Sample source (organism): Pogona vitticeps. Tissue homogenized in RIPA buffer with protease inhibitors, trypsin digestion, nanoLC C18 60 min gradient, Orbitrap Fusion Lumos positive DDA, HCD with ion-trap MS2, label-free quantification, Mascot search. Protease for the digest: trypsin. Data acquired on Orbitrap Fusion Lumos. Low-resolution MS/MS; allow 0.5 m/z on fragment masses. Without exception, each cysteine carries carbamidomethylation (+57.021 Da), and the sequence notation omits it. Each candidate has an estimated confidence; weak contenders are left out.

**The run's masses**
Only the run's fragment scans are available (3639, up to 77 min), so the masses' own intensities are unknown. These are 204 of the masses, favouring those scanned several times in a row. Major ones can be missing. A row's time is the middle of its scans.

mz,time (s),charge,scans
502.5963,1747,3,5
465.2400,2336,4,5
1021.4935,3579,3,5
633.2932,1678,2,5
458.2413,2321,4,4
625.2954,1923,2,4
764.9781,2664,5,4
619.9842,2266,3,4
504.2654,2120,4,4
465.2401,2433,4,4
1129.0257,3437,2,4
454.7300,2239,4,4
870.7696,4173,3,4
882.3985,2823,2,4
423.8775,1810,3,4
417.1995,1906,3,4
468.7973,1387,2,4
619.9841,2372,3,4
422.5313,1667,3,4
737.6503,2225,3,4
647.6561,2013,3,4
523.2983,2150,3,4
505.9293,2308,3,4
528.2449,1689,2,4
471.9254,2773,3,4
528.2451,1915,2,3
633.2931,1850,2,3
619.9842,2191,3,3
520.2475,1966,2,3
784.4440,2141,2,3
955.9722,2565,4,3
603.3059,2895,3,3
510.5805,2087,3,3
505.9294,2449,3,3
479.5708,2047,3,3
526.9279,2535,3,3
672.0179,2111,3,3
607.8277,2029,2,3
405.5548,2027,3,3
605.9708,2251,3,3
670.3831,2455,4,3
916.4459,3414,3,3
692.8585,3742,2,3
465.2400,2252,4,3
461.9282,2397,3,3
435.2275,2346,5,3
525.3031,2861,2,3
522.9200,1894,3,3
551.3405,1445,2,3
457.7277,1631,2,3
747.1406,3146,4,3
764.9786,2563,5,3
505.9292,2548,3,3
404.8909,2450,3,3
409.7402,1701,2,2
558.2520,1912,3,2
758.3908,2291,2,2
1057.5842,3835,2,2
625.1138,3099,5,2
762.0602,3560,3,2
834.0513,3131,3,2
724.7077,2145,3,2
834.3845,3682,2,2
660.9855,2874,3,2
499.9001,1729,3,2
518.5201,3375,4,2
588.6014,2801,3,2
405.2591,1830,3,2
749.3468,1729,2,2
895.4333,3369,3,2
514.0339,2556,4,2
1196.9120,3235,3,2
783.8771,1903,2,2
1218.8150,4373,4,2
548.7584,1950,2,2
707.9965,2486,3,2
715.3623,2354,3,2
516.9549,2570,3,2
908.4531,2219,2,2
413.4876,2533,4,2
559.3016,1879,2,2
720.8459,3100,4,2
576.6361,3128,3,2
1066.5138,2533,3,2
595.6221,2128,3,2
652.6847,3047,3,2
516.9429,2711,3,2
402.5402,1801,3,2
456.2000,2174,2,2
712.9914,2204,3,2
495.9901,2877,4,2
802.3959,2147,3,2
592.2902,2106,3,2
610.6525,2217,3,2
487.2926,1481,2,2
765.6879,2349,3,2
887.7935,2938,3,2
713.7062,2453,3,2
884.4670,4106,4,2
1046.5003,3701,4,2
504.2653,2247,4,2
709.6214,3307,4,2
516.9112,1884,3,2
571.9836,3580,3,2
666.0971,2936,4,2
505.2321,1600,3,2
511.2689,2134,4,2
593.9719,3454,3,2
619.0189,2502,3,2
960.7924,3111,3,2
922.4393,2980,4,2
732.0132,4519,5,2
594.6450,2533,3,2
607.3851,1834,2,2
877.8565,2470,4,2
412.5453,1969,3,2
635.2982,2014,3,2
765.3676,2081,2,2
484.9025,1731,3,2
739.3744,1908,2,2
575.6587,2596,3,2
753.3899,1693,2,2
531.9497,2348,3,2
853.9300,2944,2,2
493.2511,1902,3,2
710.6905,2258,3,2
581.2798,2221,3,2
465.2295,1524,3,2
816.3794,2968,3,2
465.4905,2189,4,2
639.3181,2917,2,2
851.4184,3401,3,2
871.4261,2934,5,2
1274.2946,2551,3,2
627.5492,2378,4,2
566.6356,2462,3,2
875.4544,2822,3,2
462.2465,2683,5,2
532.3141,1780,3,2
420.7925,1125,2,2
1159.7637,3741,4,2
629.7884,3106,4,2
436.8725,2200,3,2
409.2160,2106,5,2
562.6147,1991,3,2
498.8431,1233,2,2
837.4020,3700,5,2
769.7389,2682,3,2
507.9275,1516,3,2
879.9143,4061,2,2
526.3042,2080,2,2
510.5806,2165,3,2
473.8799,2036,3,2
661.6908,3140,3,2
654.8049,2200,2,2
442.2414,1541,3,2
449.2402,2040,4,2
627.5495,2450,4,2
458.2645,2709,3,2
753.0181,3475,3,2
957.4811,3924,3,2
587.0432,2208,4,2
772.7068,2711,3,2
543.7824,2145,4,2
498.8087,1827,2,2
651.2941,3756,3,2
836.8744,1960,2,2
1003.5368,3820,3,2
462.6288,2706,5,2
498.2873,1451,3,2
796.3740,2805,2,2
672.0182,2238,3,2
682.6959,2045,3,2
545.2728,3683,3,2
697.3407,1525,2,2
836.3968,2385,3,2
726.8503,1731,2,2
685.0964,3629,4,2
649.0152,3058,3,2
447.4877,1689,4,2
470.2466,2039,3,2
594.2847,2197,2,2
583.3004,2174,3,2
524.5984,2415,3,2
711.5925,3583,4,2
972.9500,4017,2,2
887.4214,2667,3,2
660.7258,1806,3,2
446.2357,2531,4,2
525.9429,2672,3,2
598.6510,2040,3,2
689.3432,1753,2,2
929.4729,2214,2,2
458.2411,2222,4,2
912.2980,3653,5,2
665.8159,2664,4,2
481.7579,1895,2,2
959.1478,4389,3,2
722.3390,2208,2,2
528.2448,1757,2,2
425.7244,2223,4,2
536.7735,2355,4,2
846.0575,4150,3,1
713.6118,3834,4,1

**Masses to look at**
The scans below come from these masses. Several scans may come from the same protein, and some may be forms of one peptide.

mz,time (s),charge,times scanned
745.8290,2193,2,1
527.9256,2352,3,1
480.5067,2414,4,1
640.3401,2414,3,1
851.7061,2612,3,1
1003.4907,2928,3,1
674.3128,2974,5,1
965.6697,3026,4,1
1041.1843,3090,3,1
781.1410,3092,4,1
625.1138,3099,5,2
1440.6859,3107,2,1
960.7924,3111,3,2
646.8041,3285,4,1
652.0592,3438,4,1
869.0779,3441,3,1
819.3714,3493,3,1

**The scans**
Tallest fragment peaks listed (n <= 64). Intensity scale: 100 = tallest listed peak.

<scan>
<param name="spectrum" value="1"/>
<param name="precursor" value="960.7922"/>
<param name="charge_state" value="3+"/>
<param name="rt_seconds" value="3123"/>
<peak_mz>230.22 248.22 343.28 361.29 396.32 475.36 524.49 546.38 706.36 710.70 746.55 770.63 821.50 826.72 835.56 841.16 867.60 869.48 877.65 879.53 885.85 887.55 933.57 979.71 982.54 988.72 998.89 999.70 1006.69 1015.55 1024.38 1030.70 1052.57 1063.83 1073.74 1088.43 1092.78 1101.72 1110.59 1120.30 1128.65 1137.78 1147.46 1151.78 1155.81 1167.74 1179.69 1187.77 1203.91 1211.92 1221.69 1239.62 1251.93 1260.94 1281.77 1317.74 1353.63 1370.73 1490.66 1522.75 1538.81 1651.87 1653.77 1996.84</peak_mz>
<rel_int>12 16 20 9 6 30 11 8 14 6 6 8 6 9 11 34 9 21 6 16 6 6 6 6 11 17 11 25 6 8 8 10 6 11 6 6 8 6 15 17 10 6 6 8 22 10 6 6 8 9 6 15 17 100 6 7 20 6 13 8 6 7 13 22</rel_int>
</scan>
Sequence: CSIPLANKPFVYHNEQIYCAPCAK - near certain
From: Four and a half LIM domains protein 1 (FHL1, A0A6J0V5X6)
Fragment ions:
y_21++	1260.94
y_21+++	841.16
y_4+	475.36
y_19++	1155.81
y_16+	1996.84
y_7+	869.48
y_11+	1353.63
b_3-H2O+	343.28
y_18++	1120.30
y_21-H2O++ or b_21++	1251.93
b_2+	248.22
y_9+	1110.59
y_10+	1239.62
y_6+	706.36
y_13+	1653.77
y_12+	1490.66
y_8+	982.54
y_16++	998.89
b_10+	1128.65
b_3+	361.29
y_20++	1211.92
b_8-NH3+	867.60
y_5+	546.38
b_20++	1203.91
b_14++	821.50
b_18++	1088.43
b_17++	1006.69
y_10-H2O+	1221.69
b_15++	885.85

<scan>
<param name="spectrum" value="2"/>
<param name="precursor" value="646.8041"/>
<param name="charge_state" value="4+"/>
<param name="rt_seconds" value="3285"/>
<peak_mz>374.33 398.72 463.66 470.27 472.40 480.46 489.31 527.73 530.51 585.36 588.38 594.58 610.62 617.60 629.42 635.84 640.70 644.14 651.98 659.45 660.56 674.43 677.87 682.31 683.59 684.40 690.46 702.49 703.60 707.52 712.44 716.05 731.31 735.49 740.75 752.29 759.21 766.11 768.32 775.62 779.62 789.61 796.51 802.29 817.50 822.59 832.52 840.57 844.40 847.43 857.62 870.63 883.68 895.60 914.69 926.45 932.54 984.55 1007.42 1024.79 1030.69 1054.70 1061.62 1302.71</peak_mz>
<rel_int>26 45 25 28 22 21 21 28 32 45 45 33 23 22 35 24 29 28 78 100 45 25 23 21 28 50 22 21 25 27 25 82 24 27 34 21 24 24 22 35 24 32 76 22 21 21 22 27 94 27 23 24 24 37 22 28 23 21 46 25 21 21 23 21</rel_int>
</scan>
Sequence: KLGGQRFTAVEDQFYCVDCYK - near certain
From: Four and a half LIM domains protein 1 (FHL1, A0A6J0V5X6)
Fragment ions:
y_6+	844.40
b_13++	716.05
b_12++	651.98
y_5+	684.40
y_7+	1007.42
y_4+	585.36
b_11++	594.58
b_14++	789.61
y_3+	470.27
y_10-H2O++	690.46
b_9++	480.46
b_12+	1302.71

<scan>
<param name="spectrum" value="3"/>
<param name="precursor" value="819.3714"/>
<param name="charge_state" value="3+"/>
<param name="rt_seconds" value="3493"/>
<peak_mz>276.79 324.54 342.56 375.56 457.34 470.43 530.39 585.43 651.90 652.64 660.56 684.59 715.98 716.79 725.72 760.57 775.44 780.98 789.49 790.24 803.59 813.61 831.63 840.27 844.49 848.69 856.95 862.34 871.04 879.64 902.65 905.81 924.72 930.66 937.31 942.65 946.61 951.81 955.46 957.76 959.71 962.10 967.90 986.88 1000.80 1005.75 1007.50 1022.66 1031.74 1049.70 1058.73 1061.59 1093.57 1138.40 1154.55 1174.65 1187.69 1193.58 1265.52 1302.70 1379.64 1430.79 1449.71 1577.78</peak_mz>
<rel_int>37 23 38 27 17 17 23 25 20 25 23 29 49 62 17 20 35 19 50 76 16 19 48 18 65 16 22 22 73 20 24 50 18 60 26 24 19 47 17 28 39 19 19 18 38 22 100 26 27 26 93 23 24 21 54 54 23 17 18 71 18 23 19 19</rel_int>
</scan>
Relative to scan 2, the neutral mass is about 128.09 Da lighter. Shared peaks include that scan's y_3+, y_4+, y_6+ and y_7+. Shifted by that mass, divided by the ion's charge: that scan's b_11++ to 530.39 (b_10++ here), b_12+ to 1174.65 (b_11+ here), b_13++ to 651.90 (b_12++ here), b_14++ to 725.72 (b_13++ here).
Sequence: LGGQRFTAVEDQFYCVDCYK - near certain
From: Four and a half LIM domains protein 1 (FHL1, A0A6J0V5X6)
Fragment ions:
y_7+	1007.50
b_12+	1302.70
y_6+	844.49
b_9+	930.66
y_8+	1154.55
b_11+	1174.65
b_8+	831.63
y_4+	585.43
a_9+	902.65
b_10++	530.39
b_12++	651.90
b_7+	760.57
b_13+	1449.71
y_10-H2O+	1379.64
y_9-NH3+	1265.52
y_3+	470.43
b_13++	725.72
a_8+	803.59

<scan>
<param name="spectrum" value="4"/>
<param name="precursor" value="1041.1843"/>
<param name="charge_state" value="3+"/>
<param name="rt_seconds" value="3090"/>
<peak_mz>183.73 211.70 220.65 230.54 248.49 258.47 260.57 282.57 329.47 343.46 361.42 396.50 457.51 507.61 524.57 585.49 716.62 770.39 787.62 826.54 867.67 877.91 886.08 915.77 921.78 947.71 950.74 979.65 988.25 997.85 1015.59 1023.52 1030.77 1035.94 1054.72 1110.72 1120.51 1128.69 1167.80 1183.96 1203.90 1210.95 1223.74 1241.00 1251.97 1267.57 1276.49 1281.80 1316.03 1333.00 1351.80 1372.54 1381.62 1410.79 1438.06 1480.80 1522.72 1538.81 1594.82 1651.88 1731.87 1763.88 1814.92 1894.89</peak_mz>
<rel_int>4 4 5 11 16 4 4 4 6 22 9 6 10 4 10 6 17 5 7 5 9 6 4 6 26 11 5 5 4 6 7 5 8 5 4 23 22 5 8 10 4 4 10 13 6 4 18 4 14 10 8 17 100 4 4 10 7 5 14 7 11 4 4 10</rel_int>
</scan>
Relative to scan 1, this peptide measures about 241.18 Da heavier. Recurring here: that scan's b_3+, b_10+, b_15++ and b_20++. Shifted by that mass: scan 1's y_4+ to 716.62 (y_6+ here), y_5+ to 787.62 (y_7+ here), y_6+ to 947.71 (y_8+ here), y_8+ to 1223.74 (y_10+ here), y_9+ to 1351.80 (y_11+ here).
Sequence: CSIPLANKPFVYHNEQIYCAPCAKKL - near certain
From: Four and a half LIM domains protein 1 (FHL1, A0A6J0V5X6)
Fragment ions:
y_23++	1381.62
y_9+ or b_10-H2O+	1110.72
y_21++	1276.49
y_23-H2O++	1372.54
y_6+	716.62
y_13+	1594.82
y_20++	1241.00
y_4++	230.54
y_8+	947.71
y_14+	1731.87
y_15+	1894.89
y_19++	1183.96
y_10+	1223.74
y_22++	1333.00
y_12+	1480.80
b_3+	361.42
b_8-NH3+	867.67
y_11+	1351.80
y_7+	787.62
b_10+	1128.69
b_15++	886.08
y_24++	1438.06
b_20++	1203.90
y_25+++	988.25

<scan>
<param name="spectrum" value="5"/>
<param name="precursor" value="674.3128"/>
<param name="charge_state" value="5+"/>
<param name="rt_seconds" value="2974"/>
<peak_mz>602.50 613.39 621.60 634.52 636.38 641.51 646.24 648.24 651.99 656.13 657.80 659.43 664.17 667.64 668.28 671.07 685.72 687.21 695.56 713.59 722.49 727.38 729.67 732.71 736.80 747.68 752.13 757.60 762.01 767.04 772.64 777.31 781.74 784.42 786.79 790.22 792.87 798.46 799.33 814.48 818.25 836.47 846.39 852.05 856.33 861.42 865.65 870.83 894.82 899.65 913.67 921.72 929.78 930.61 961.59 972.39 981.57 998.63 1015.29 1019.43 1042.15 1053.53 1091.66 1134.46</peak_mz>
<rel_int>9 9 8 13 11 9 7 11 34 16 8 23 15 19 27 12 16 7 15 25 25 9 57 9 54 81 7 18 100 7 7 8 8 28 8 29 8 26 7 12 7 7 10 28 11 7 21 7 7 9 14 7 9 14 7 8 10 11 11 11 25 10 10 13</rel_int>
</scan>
Sequence: NPITGFGKGTNVVSHEGQSWHDYCFNCKK - near certain
From: Four and a half LIM domains protein 1 (FHL1, A0A6J0V5X6)
Fragment ions:
y_10++	729.67
b_8-NH3+	798.46
y_16++	1042.15
y_8+	1134.46
y_15++	998.63
y_7+	1019.43
y_6+	856.33
y_17++	1091.66
b_8-NH3+ 13C	799.33

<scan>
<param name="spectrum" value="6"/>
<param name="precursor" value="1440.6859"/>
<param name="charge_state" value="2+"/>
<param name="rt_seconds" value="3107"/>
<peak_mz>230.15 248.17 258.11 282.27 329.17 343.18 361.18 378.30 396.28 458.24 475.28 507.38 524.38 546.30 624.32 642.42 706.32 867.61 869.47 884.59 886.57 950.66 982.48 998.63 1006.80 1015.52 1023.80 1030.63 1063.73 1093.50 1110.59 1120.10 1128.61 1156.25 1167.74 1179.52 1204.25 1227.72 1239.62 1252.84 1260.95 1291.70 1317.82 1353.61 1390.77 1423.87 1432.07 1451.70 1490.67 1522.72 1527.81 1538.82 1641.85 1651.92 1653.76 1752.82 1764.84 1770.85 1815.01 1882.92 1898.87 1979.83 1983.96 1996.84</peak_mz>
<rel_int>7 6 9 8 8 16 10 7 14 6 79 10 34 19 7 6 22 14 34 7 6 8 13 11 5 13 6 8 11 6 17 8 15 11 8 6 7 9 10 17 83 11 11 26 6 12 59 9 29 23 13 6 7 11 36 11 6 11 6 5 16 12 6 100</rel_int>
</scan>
Same neutral mass as scan 1, at another charge and at about the same time. Shared peaks include scan 1's y_8+, y_10+, y_11+, y_12+, y_13+, y_16+, y_18++ and y_21++.
Sequence: CSIPLANKPFVYHNEQIYCAPCAK - near certain
From: Four and a half LIM domains protein 1 (FHL1, A0A6J0V5X6)
Fragment ions:
y_16+	1996.84
y_21++	1260.95
y_4+	475.28
precursor-H2O++	1432.07
y_13+	1653.76
y_7+	869.47
y_12+	1490.67
y_11+	1353.61
y_6+	706.32
y_5+	546.30
b_10-H2O+ or y_9+	1110.59
b_16+	1898.87
b_3-H2O+	343.18
b_10+	1128.61
b_8-NH3+	867.61
y_8+	982.48
b_13+	1527.81
y_16-NH3+	1979.83
y_14+	1752.82
b_15+	1770.85
b_3+	361.18
y_10+	1239.62
b_11+	1227.72
y_18++	1120.10
y_15++	950.66
b_2-H2O+	230.15
b_8+	884.59
y_3+	378.30
b_14+	1641.85
b_6-H2O+	624.32
b_12+	1390.77
b_2+	248.17
b_6+	642.42
a_17+	1983.96
y_9-NH3+	1093.50
y_15-NH3+	1882.92

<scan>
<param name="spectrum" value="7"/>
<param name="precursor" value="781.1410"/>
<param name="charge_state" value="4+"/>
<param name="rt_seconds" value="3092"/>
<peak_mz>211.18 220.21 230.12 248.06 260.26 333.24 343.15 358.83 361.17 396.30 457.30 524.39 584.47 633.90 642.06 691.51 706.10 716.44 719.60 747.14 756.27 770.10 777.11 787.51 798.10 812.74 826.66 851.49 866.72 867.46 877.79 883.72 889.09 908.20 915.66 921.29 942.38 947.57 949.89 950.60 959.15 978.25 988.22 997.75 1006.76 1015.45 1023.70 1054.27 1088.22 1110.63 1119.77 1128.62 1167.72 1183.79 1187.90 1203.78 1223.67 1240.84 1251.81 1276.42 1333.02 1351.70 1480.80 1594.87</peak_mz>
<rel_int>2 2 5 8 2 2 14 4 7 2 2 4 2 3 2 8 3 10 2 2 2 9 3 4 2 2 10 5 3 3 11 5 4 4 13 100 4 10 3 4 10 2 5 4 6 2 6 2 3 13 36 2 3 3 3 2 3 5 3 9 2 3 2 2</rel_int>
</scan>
Same neutral mass as scan 4, at another charge and at about the same time. The peaks in common include scan 4's y_8+, y_10+, y_11+, y_12+, y_13+, y_19++, y_20++ and y_21++.
Sequence: CSIPLANKPFVYHNEQIYCAPCAKKL - near certain
From: Four and a half LIM domains protein 1 (FHL1, A0A6J0V5X6)
Fragment ions:
y_23+++	921.29
y_18++	1119.77
b_3-H2O+	343.15
y_9+	1110.63
b_15-NH3++	877.79
y_6+	716.44
y_24+++	959.15
y_8+	947.57
y_21++	1276.42
b_2+	248.06
b_3+	361.17
b_17++	1006.76
y_20++	1240.84
y_7+	787.51
y_6++	358.83
y_10+	1223.67
b_8-NH3+	867.46
y_19++	1183.79
b_18++	1088.22
y_11+	1351.70
y_13+	1594.87
b_10+	1128.62
y_12+	1480.80
a_3+	333.24
y_2+	260.26

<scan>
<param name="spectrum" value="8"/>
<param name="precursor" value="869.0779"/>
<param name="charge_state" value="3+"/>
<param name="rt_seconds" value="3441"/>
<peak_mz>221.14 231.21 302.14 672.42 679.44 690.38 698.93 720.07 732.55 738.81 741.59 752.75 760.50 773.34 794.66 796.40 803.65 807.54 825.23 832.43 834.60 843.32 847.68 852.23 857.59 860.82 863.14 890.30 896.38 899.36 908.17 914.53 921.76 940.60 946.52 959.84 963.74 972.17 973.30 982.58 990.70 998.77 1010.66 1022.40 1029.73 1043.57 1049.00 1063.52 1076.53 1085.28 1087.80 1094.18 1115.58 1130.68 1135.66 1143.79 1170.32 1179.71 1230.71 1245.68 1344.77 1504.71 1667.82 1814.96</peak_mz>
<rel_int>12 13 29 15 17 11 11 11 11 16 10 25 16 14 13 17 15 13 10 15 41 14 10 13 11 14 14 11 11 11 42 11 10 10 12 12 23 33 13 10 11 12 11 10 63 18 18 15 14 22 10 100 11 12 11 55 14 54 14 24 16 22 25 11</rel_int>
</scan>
Sequence: FTAVEDQFYCVDCYKSFVAKK - near certain
From: Four and a half LIM domains protein 1 (FHL1, A0A6J0V5X6)
Fragment ions:
y_17++	1094.18
y_16++	1029.73
y_18++	1143.79
y_14++	908.17
y_13++	834.60
y_15++	972.17
b_3-H2O+	302.14
y_13+	1667.82
y_12++	752.75
y_10+	1245.68
y_12+	1504.71
y_6+	679.44
y_11+	1344.77
precursor-H2O+++	863.14
b_7-H2O+	773.34
y_7+	807.54
b_2-H2O+	231.21
y_9+ or b_18++	1130.68
a_2+	221.14
y_14+	1814.96

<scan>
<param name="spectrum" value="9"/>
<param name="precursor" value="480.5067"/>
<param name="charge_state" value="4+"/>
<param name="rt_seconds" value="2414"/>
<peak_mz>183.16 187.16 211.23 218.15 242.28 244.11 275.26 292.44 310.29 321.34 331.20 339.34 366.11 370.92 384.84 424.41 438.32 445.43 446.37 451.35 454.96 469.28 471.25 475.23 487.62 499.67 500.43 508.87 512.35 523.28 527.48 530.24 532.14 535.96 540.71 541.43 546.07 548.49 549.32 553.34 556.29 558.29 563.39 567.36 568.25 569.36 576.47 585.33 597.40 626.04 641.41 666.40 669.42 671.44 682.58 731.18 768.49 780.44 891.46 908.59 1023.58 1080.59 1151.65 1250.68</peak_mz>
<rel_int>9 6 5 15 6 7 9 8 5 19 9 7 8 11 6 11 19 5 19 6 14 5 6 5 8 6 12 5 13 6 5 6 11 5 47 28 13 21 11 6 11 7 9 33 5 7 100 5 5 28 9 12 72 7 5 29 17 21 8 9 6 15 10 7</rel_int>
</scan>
Sequence: GCLKPIVAGDQNVEYKK - near certain
From: Four and a half LIM domains protein 1 (FHL1, A0A6J0V5X6)
Fragment ions:
y_10++	576.47
b_6+	669.42
y_9++	540.71
y_4+	567.36
y_13++	731.18
y_11++	626.04
y_6+	780.44
y_3+	438.32
b_7+	768.49
y_9+	1080.59
b_2+	218.15
y_7++	454.96
y_8++	512.35
y_5+	666.40
b_5+	556.29
y_10+	1151.65
a_6+	641.41
b_3+	331.20
y_2+	275.26
y_7+	908.59
y_7-NH3+	891.46
y_11+	1250.68
y_8+	1023.58
y_4+ 13C	568.25
y_12++	682.58

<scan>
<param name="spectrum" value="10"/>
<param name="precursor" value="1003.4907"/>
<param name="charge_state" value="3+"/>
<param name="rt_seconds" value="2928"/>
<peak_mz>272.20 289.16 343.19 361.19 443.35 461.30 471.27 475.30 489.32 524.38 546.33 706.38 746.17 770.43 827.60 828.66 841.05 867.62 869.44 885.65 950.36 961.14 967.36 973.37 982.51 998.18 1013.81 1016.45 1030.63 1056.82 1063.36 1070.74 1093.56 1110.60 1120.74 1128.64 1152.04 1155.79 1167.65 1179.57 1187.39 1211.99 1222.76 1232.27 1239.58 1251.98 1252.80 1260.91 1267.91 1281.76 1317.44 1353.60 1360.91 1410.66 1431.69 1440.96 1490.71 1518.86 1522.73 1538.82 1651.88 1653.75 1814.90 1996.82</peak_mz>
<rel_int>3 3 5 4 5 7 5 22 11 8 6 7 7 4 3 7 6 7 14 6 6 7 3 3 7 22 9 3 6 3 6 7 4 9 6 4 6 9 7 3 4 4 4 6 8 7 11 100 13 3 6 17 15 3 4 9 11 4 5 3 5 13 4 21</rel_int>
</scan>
Compared with scan 6, this peptide measures about 128.09 Da heavier. Recurring here: that scan's y_7+, y_8+, y_10+, y_11+, y_12+, y_13+, y_16+ and y_21++. Moved by the same mass: that scan's b_3+ to 489.32 (b_4+ here), b_6+ to 770.43 (b_7+ here), b_12+ to 1518.86 (b_13+ here).
Sequence: KCSIPLANKPFVYHNEQIYCAPCAK - near certain
From: Four and a half LIM domains protein 1 (FHL1, A0A6J0V5X6)
Fragment ions:
y_21++	1260.91
y_4+	475.30
y_16+	1996.82
y_11+	1353.60
y_23++	1360.91
y_7+	869.44
b_21++	1267.91
y_13+	1653.75
b_4+	489.32
y_12+	1490.71
y_19++	1155.79
y_24++	1440.96
y_9+	1110.60
b_17++	1013.81
y_10+	1239.58
b_18++	1070.74
y_12++	746.17
y_8+	982.51
y_6+	706.38
b_14++	828.66
a_4+	461.30
y_5+	546.33
y_22++	1317.44
y_17++	1063.36
b_20++	1232.27
b_15++	885.65
b_4-H2O+	471.27
b_7+	770.43
y_3-NH3+	361.19
b_13+	1518.86
y_9-NH3+	1093.56
b_2+	289.16
b_2-NH3+	272.20
y_13++	827.60

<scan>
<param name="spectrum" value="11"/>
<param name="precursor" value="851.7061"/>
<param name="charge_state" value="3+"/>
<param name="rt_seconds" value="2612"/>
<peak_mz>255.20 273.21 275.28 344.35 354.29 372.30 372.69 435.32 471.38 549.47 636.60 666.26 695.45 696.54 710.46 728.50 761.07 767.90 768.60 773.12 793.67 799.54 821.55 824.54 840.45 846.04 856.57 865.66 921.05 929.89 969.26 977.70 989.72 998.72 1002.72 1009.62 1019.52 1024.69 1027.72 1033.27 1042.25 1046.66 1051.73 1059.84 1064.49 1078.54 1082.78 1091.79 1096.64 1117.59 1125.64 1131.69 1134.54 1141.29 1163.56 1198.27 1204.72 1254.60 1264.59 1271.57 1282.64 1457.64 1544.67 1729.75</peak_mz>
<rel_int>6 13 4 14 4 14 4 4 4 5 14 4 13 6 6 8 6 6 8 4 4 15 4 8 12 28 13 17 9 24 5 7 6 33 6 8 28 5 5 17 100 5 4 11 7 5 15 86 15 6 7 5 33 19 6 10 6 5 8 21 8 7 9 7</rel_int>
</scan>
Compared with scan 5, the neutral mass is about 814.43 Da lighter. The peaks in common include that scan's y_7+, y_8+, y_15++, y_16++ and y_17++.
Sequence: GTNVVSHEGQSWHDYCFNCKK - near certain
From: Four and a half LIM domains protein 1 (FHL1, A0A6J0V5X6)
Fragment ions:
y_16++	1042.25
y_17++	1091.79
y_15++	998.72
y_8+	1134.54
precursor-H2O+++	846.04
y_7+	1019.52
y_9+	1271.57
y_18++	1141.29
y_13++	865.66
b_11+	1096.64
y_17-H2O++	1082.78
b_4+	372.30
a_4+	344.35
y_9++	636.60
b_7+	695.45
b_3+	273.21
y_6+ or y_13-H2O++	856.57
b_15-H2O++	840.45
b_18++	1059.84
y_19++	1198.27
y_11+	1544.67
b_8+	824.54
b_12+	1282.64
b_10+	1009.62
b_12-H2O+	1264.59
y_13+	1729.75
y_10+	1457.64
b_3-H2O+	255.20
b_13++	710.46
b_14++	767.90
y_8-NH3+	1117.59
y_9-NH3+	1254.60
y_4+	549.47
b_11-H2O+	1078.54
y_3+	435.32
y_11++	773.12
b_5+	471.38
y_2+	275.28
b_4-H2O+	354.29

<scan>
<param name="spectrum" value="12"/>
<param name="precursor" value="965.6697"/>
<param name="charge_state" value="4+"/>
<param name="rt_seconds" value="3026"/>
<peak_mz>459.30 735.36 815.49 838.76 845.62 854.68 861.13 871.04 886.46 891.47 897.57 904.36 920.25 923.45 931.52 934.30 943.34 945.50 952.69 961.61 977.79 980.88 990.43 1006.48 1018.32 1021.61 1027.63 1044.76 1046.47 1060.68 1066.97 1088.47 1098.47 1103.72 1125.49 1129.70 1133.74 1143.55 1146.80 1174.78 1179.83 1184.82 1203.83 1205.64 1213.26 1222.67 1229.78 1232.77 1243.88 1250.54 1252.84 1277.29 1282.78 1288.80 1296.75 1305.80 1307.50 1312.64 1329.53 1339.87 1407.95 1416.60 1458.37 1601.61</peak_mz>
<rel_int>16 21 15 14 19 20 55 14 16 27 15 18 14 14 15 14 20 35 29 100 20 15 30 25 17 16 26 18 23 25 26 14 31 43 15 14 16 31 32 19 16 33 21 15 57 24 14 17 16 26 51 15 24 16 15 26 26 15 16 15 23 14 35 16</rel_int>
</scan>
Sequence: CSGCRNPITGFGKGTNVVSHEGQSWHDYCFNCK - near certain
From: Four and a half LIM domains protein 1 (FHL1, A0A6J0V5X6)
Fragment ions:
precursor-H2O++++	961.61
y_20++	1213.26
b_10+	1103.72
b_8+	945.50
y_25++	1458.37
y_19++	1184.82
y_8+	1143.55
b_29+++	1098.47
y_6+	891.47
y_16++	1027.63
y_22++	1305.80
b_12+	1307.50
b_11+	1250.54
y_7+	1006.48
b_23++ or a_11+	1222.67
y_24++	1407.95
b_9+	1046.47
b_6+	735.36
b_16++	854.68
b_16-H2O++	845.62
b_17++	904.36
y_9+	1329.53
y_12+	1601.61
y_21++	1277.29
y_9-NH3+	1312.64
y_10+	1416.60
y_22+++	871.04

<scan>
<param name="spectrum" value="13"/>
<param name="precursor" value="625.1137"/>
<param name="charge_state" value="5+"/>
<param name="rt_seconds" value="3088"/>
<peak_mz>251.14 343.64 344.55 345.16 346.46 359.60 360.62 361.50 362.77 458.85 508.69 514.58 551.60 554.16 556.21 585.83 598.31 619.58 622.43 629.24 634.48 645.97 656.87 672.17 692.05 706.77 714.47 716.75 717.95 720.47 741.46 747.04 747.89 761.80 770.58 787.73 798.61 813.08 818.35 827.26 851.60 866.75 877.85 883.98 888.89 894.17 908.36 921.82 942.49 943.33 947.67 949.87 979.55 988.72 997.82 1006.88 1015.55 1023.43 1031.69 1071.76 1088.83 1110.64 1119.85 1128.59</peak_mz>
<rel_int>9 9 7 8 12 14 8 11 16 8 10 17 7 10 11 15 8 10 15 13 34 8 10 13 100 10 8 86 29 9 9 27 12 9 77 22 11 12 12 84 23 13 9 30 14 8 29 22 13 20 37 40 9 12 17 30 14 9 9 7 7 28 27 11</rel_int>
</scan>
The same neutral mass as scan 4, in a different charge state and at about the same time. Shared peaks include that scan's b_3+, b_10+, y_6+, y_7+ and y_8+.
Sequence: CSIPLANKPFVYHNEQIYCAPCAKKL - near certain
From: Four and a half LIM domains protein 1 (FHL1, A0A6J0V5X6)
Fragment ions:
y_6+	716.75
y_7-NH3+	770.58
b_16++	949.87
y_8+	947.67
b_17++	1006.88
y_6+ 13C	717.95
y_9+	1110.64
y_18++	1119.85
y_18+++	747.04
y_7+	787.73
y_14++ or b_8-H2O+	866.75
b_10+	1128.59
b_3+	361.50
y_5+	619.58

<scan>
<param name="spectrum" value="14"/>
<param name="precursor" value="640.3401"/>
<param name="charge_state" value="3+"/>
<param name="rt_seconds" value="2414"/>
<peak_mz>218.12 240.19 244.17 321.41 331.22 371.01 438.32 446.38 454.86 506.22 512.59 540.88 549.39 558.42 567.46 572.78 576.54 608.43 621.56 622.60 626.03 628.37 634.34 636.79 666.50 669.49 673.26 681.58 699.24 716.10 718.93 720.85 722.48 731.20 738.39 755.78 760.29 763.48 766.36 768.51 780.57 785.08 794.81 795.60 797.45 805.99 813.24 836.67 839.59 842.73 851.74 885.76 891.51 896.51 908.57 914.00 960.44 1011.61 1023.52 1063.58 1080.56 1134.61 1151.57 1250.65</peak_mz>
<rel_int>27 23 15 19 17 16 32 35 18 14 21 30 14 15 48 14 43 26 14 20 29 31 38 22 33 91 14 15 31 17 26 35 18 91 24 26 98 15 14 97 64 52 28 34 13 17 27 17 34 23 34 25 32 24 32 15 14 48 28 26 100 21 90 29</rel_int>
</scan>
Same neutral mass as scan 9, in a different charge state and at about the same time. Recurring here: that scan's y_8++, y_9+, y_9++, y_10+, y_10++, y_11+, y_11++ and y_13++.
Sequence: GCLKPIVAGDQNVEYKK - near certain
From: Four and a half LIM domains protein 1 (FHL1, A0A6J0V5X6)
Fragment ions:
y_9+	1080.56
b_7+	768.51
b_6+	669.49
y_13++	731.20
y_10+	1151.57
y_6+	780.57
b_10+	1011.61
y_4+	567.46
y_10++	576.54
precursor-H2O+++	634.34
b_8+	839.59
y_15++	851.74
y_5+	666.50
y_3+	438.32
y_7-NH3+	891.51
y_7+	908.57
y_9++	540.88
y_11++	626.03
y_11+	1250.65
y_8+	1023.52
b_2+	218.12
y_9-NH3+	1063.58
b_9+	896.51
y_15-H2O++	842.73
y_8++	512.59
y_10-NH3+	1134.61
y_7++	454.86
b_3+	331.22
y_6-NH3+	763.48
y_16+++	621.56
y_4-H2O+	549.39
b_10++	506.22

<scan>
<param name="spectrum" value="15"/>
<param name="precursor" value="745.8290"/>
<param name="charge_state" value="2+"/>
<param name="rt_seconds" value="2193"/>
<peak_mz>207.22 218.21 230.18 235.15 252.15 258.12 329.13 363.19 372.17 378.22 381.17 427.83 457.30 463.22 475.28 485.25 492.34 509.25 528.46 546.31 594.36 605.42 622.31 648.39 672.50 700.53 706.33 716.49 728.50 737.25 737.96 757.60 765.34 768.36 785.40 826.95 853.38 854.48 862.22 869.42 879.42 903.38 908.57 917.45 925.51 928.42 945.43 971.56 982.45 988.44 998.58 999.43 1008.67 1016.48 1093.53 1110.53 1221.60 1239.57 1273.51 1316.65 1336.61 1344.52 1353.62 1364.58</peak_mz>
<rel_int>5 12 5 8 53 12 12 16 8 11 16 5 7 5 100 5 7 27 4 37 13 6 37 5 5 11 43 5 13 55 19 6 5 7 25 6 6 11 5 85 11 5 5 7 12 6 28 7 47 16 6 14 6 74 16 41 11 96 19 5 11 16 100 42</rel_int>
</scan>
Against scan 1, this peptide measures about 1389.71 Da lighter. Shared peaks include scan 1's y_4+, y_5+, y_6+, y_7+, y_8+, y_9+, y_10+ and y_11+.
Sequence: HNEQIYCAPCAK - near certain
From: Four and a half LIM domains protein 1 (FHL1, A0A6J0V5X6)
Fragment ions:
y_4+	475.28
y_11+	1353.62
y_10+	1239.57
y_7+	869.42
b_8+	1016.48
precursor-H2O++	737.25
b_2+	252.15
y_8+	982.45
y_6+	706.33
y_9+	1110.53
b_5+	622.31
y_5+	546.31
b_7+	945.43
b_4+	509.25
b_6+	785.40
b_10+	1273.51
b_11+	1344.52
b_3+	381.17
a_8+	988.44
b_3-H2O+	363.19
y_9-NH3+	1093.53
b_8-NH3+	999.43
a_5+	594.36
y_2+	218.21
y_10-H2O+	1221.60
y_11-NH3+	1336.61
y_3+	378.22
b_2-NH3+	235.15
a_7+	917.45
b_6-NH3+	768.36
y_4-H2O+	457.30
b_7-NH3+	928.42
b_8-H2O+	998.58
b_5-NH3+	605.42
a_11+	1316.65

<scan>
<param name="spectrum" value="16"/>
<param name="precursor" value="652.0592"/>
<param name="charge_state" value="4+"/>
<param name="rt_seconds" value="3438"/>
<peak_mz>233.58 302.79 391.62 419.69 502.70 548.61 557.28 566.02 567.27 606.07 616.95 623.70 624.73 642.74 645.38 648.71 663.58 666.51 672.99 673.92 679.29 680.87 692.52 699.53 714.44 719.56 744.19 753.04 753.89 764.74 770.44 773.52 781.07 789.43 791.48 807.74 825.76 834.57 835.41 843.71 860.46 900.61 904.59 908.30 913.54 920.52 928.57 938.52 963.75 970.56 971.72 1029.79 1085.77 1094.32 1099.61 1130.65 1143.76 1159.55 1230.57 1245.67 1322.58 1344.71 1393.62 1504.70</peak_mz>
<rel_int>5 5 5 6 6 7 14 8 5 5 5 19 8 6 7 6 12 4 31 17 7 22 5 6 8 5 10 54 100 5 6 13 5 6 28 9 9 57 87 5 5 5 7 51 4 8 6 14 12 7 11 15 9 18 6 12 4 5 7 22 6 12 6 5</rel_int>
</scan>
Same neutral mass as scan 8, at another charge and at about the same time. Shared peaks include scan 8's y_11+, y_12+, y_12++, y_13++, y_14++, y_16++, y_17++ and y_18++.
Sequence: FTAVEDQFYCVDCYKSFVAKK - near certain
From: Four and a half LIM domains protein 1 (FHL1, A0A6J0V5X6)
Fragment ions:
y_13++	834.57
y_12++	753.04
y_14++	908.30
y_11++	672.99
b_7+	791.48
y_10+	1245.67
b_11++	680.87
y_10++	623.70
y_17++	1094.32
y_16++	1029.79
b_8+	938.52
b_7-H2O+	773.52
y_9+	1130.65
y_11+	1344.71
y_15-NH3++ or b_15++	963.75
y_12-H2O++	744.19
y_7+	807.74
y_9++	566.02
b_8-H2O+	920.52
y_8+	970.56
b_6-H2O+	645.38
y_12+	1504.70
y_18++	1143.76

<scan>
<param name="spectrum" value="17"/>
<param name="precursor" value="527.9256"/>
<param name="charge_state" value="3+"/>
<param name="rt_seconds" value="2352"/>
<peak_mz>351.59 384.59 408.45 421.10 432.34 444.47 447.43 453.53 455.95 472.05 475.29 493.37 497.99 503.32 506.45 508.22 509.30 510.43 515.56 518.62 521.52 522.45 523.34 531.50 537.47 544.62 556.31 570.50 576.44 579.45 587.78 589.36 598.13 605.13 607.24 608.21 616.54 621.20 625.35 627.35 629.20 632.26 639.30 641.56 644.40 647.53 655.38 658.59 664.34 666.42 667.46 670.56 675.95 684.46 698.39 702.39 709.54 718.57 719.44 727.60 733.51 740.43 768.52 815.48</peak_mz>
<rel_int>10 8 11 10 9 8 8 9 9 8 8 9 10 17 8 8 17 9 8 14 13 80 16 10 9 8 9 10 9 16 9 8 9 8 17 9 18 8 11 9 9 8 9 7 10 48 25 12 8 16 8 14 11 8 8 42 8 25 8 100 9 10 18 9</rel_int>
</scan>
Sequence: KCSGCRNPITGFGK - near certain
From: Four and a half LIM domains protein 1 (FHL1, A0A6J0V5X6)
Fragment ions:
y_13++	727.60
y_12++	647.53
b_13++ or y_13-H2O++	718.57
b_11++	616.54
y_5+	509.30
y_4+	408.45
b_7++ or y_12+++	432.34
b_9++	537.47
b_8-H2O++	472.05
b_13-H2O++	709.54

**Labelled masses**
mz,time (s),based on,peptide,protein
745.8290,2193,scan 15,HNEQIYCAPCAK,FHL1
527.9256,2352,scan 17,KCSGCRNPITGFGK,FHL1
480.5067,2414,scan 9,GCLKPIVAGDQNVEYKK,FHL1
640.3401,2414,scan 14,GCLKPIVAGDQNVEYKK,FHL1
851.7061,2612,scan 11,GTNVVSHEGQSWHDYCFNCKK,FHL1
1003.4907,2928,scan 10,KCSIPLANKPFVYHNEQIYCAPCAK,FHL1
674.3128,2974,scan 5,NPITGFGKGTNVVSHEGQSWHDYCFNCKK,FHL1
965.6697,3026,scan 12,CSGCRNPITGFGKGTNVVSHEGQSWHDYCFNCK,FHL1
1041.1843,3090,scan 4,CSIPLANKPFVYHNEQIYCAPCAKKL,FHL1
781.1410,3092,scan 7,CSIPLANKPFVYHNEQIYCAPCAKKL,FHL1
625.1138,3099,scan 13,CSIPLANKPFVYHNEQIYCAPCAKKL,FHL1
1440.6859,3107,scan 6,CSIPLANKPFVYHNEQIYCAPCAK,FHL1
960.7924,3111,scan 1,CSIPLANKPFVYHNEQIYCAPCAK,FHL1
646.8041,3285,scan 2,KLGGQRFTAVEDQFYCVDCYK,FHL1
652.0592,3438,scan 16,FTAVEDQFYCVDCYKSFVAKK,FHL1
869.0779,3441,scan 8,FTAVEDQFYCVDCYKSFVAKK,FHL1
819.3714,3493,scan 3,LGGQRFTAVEDQFYCVDCYK,FHL1

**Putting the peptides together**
- Scans 1, 2, 3, 4, 5, 6, 7, 8, 9, 10, 11, 12, 13, 14, 15, 16 and 17: 12 peptides of Four and a half LIM domains protein 1 (FHL1, A0A6J0V5X6). These scans cover residues 120-136 and 211-297 of its 297 residues.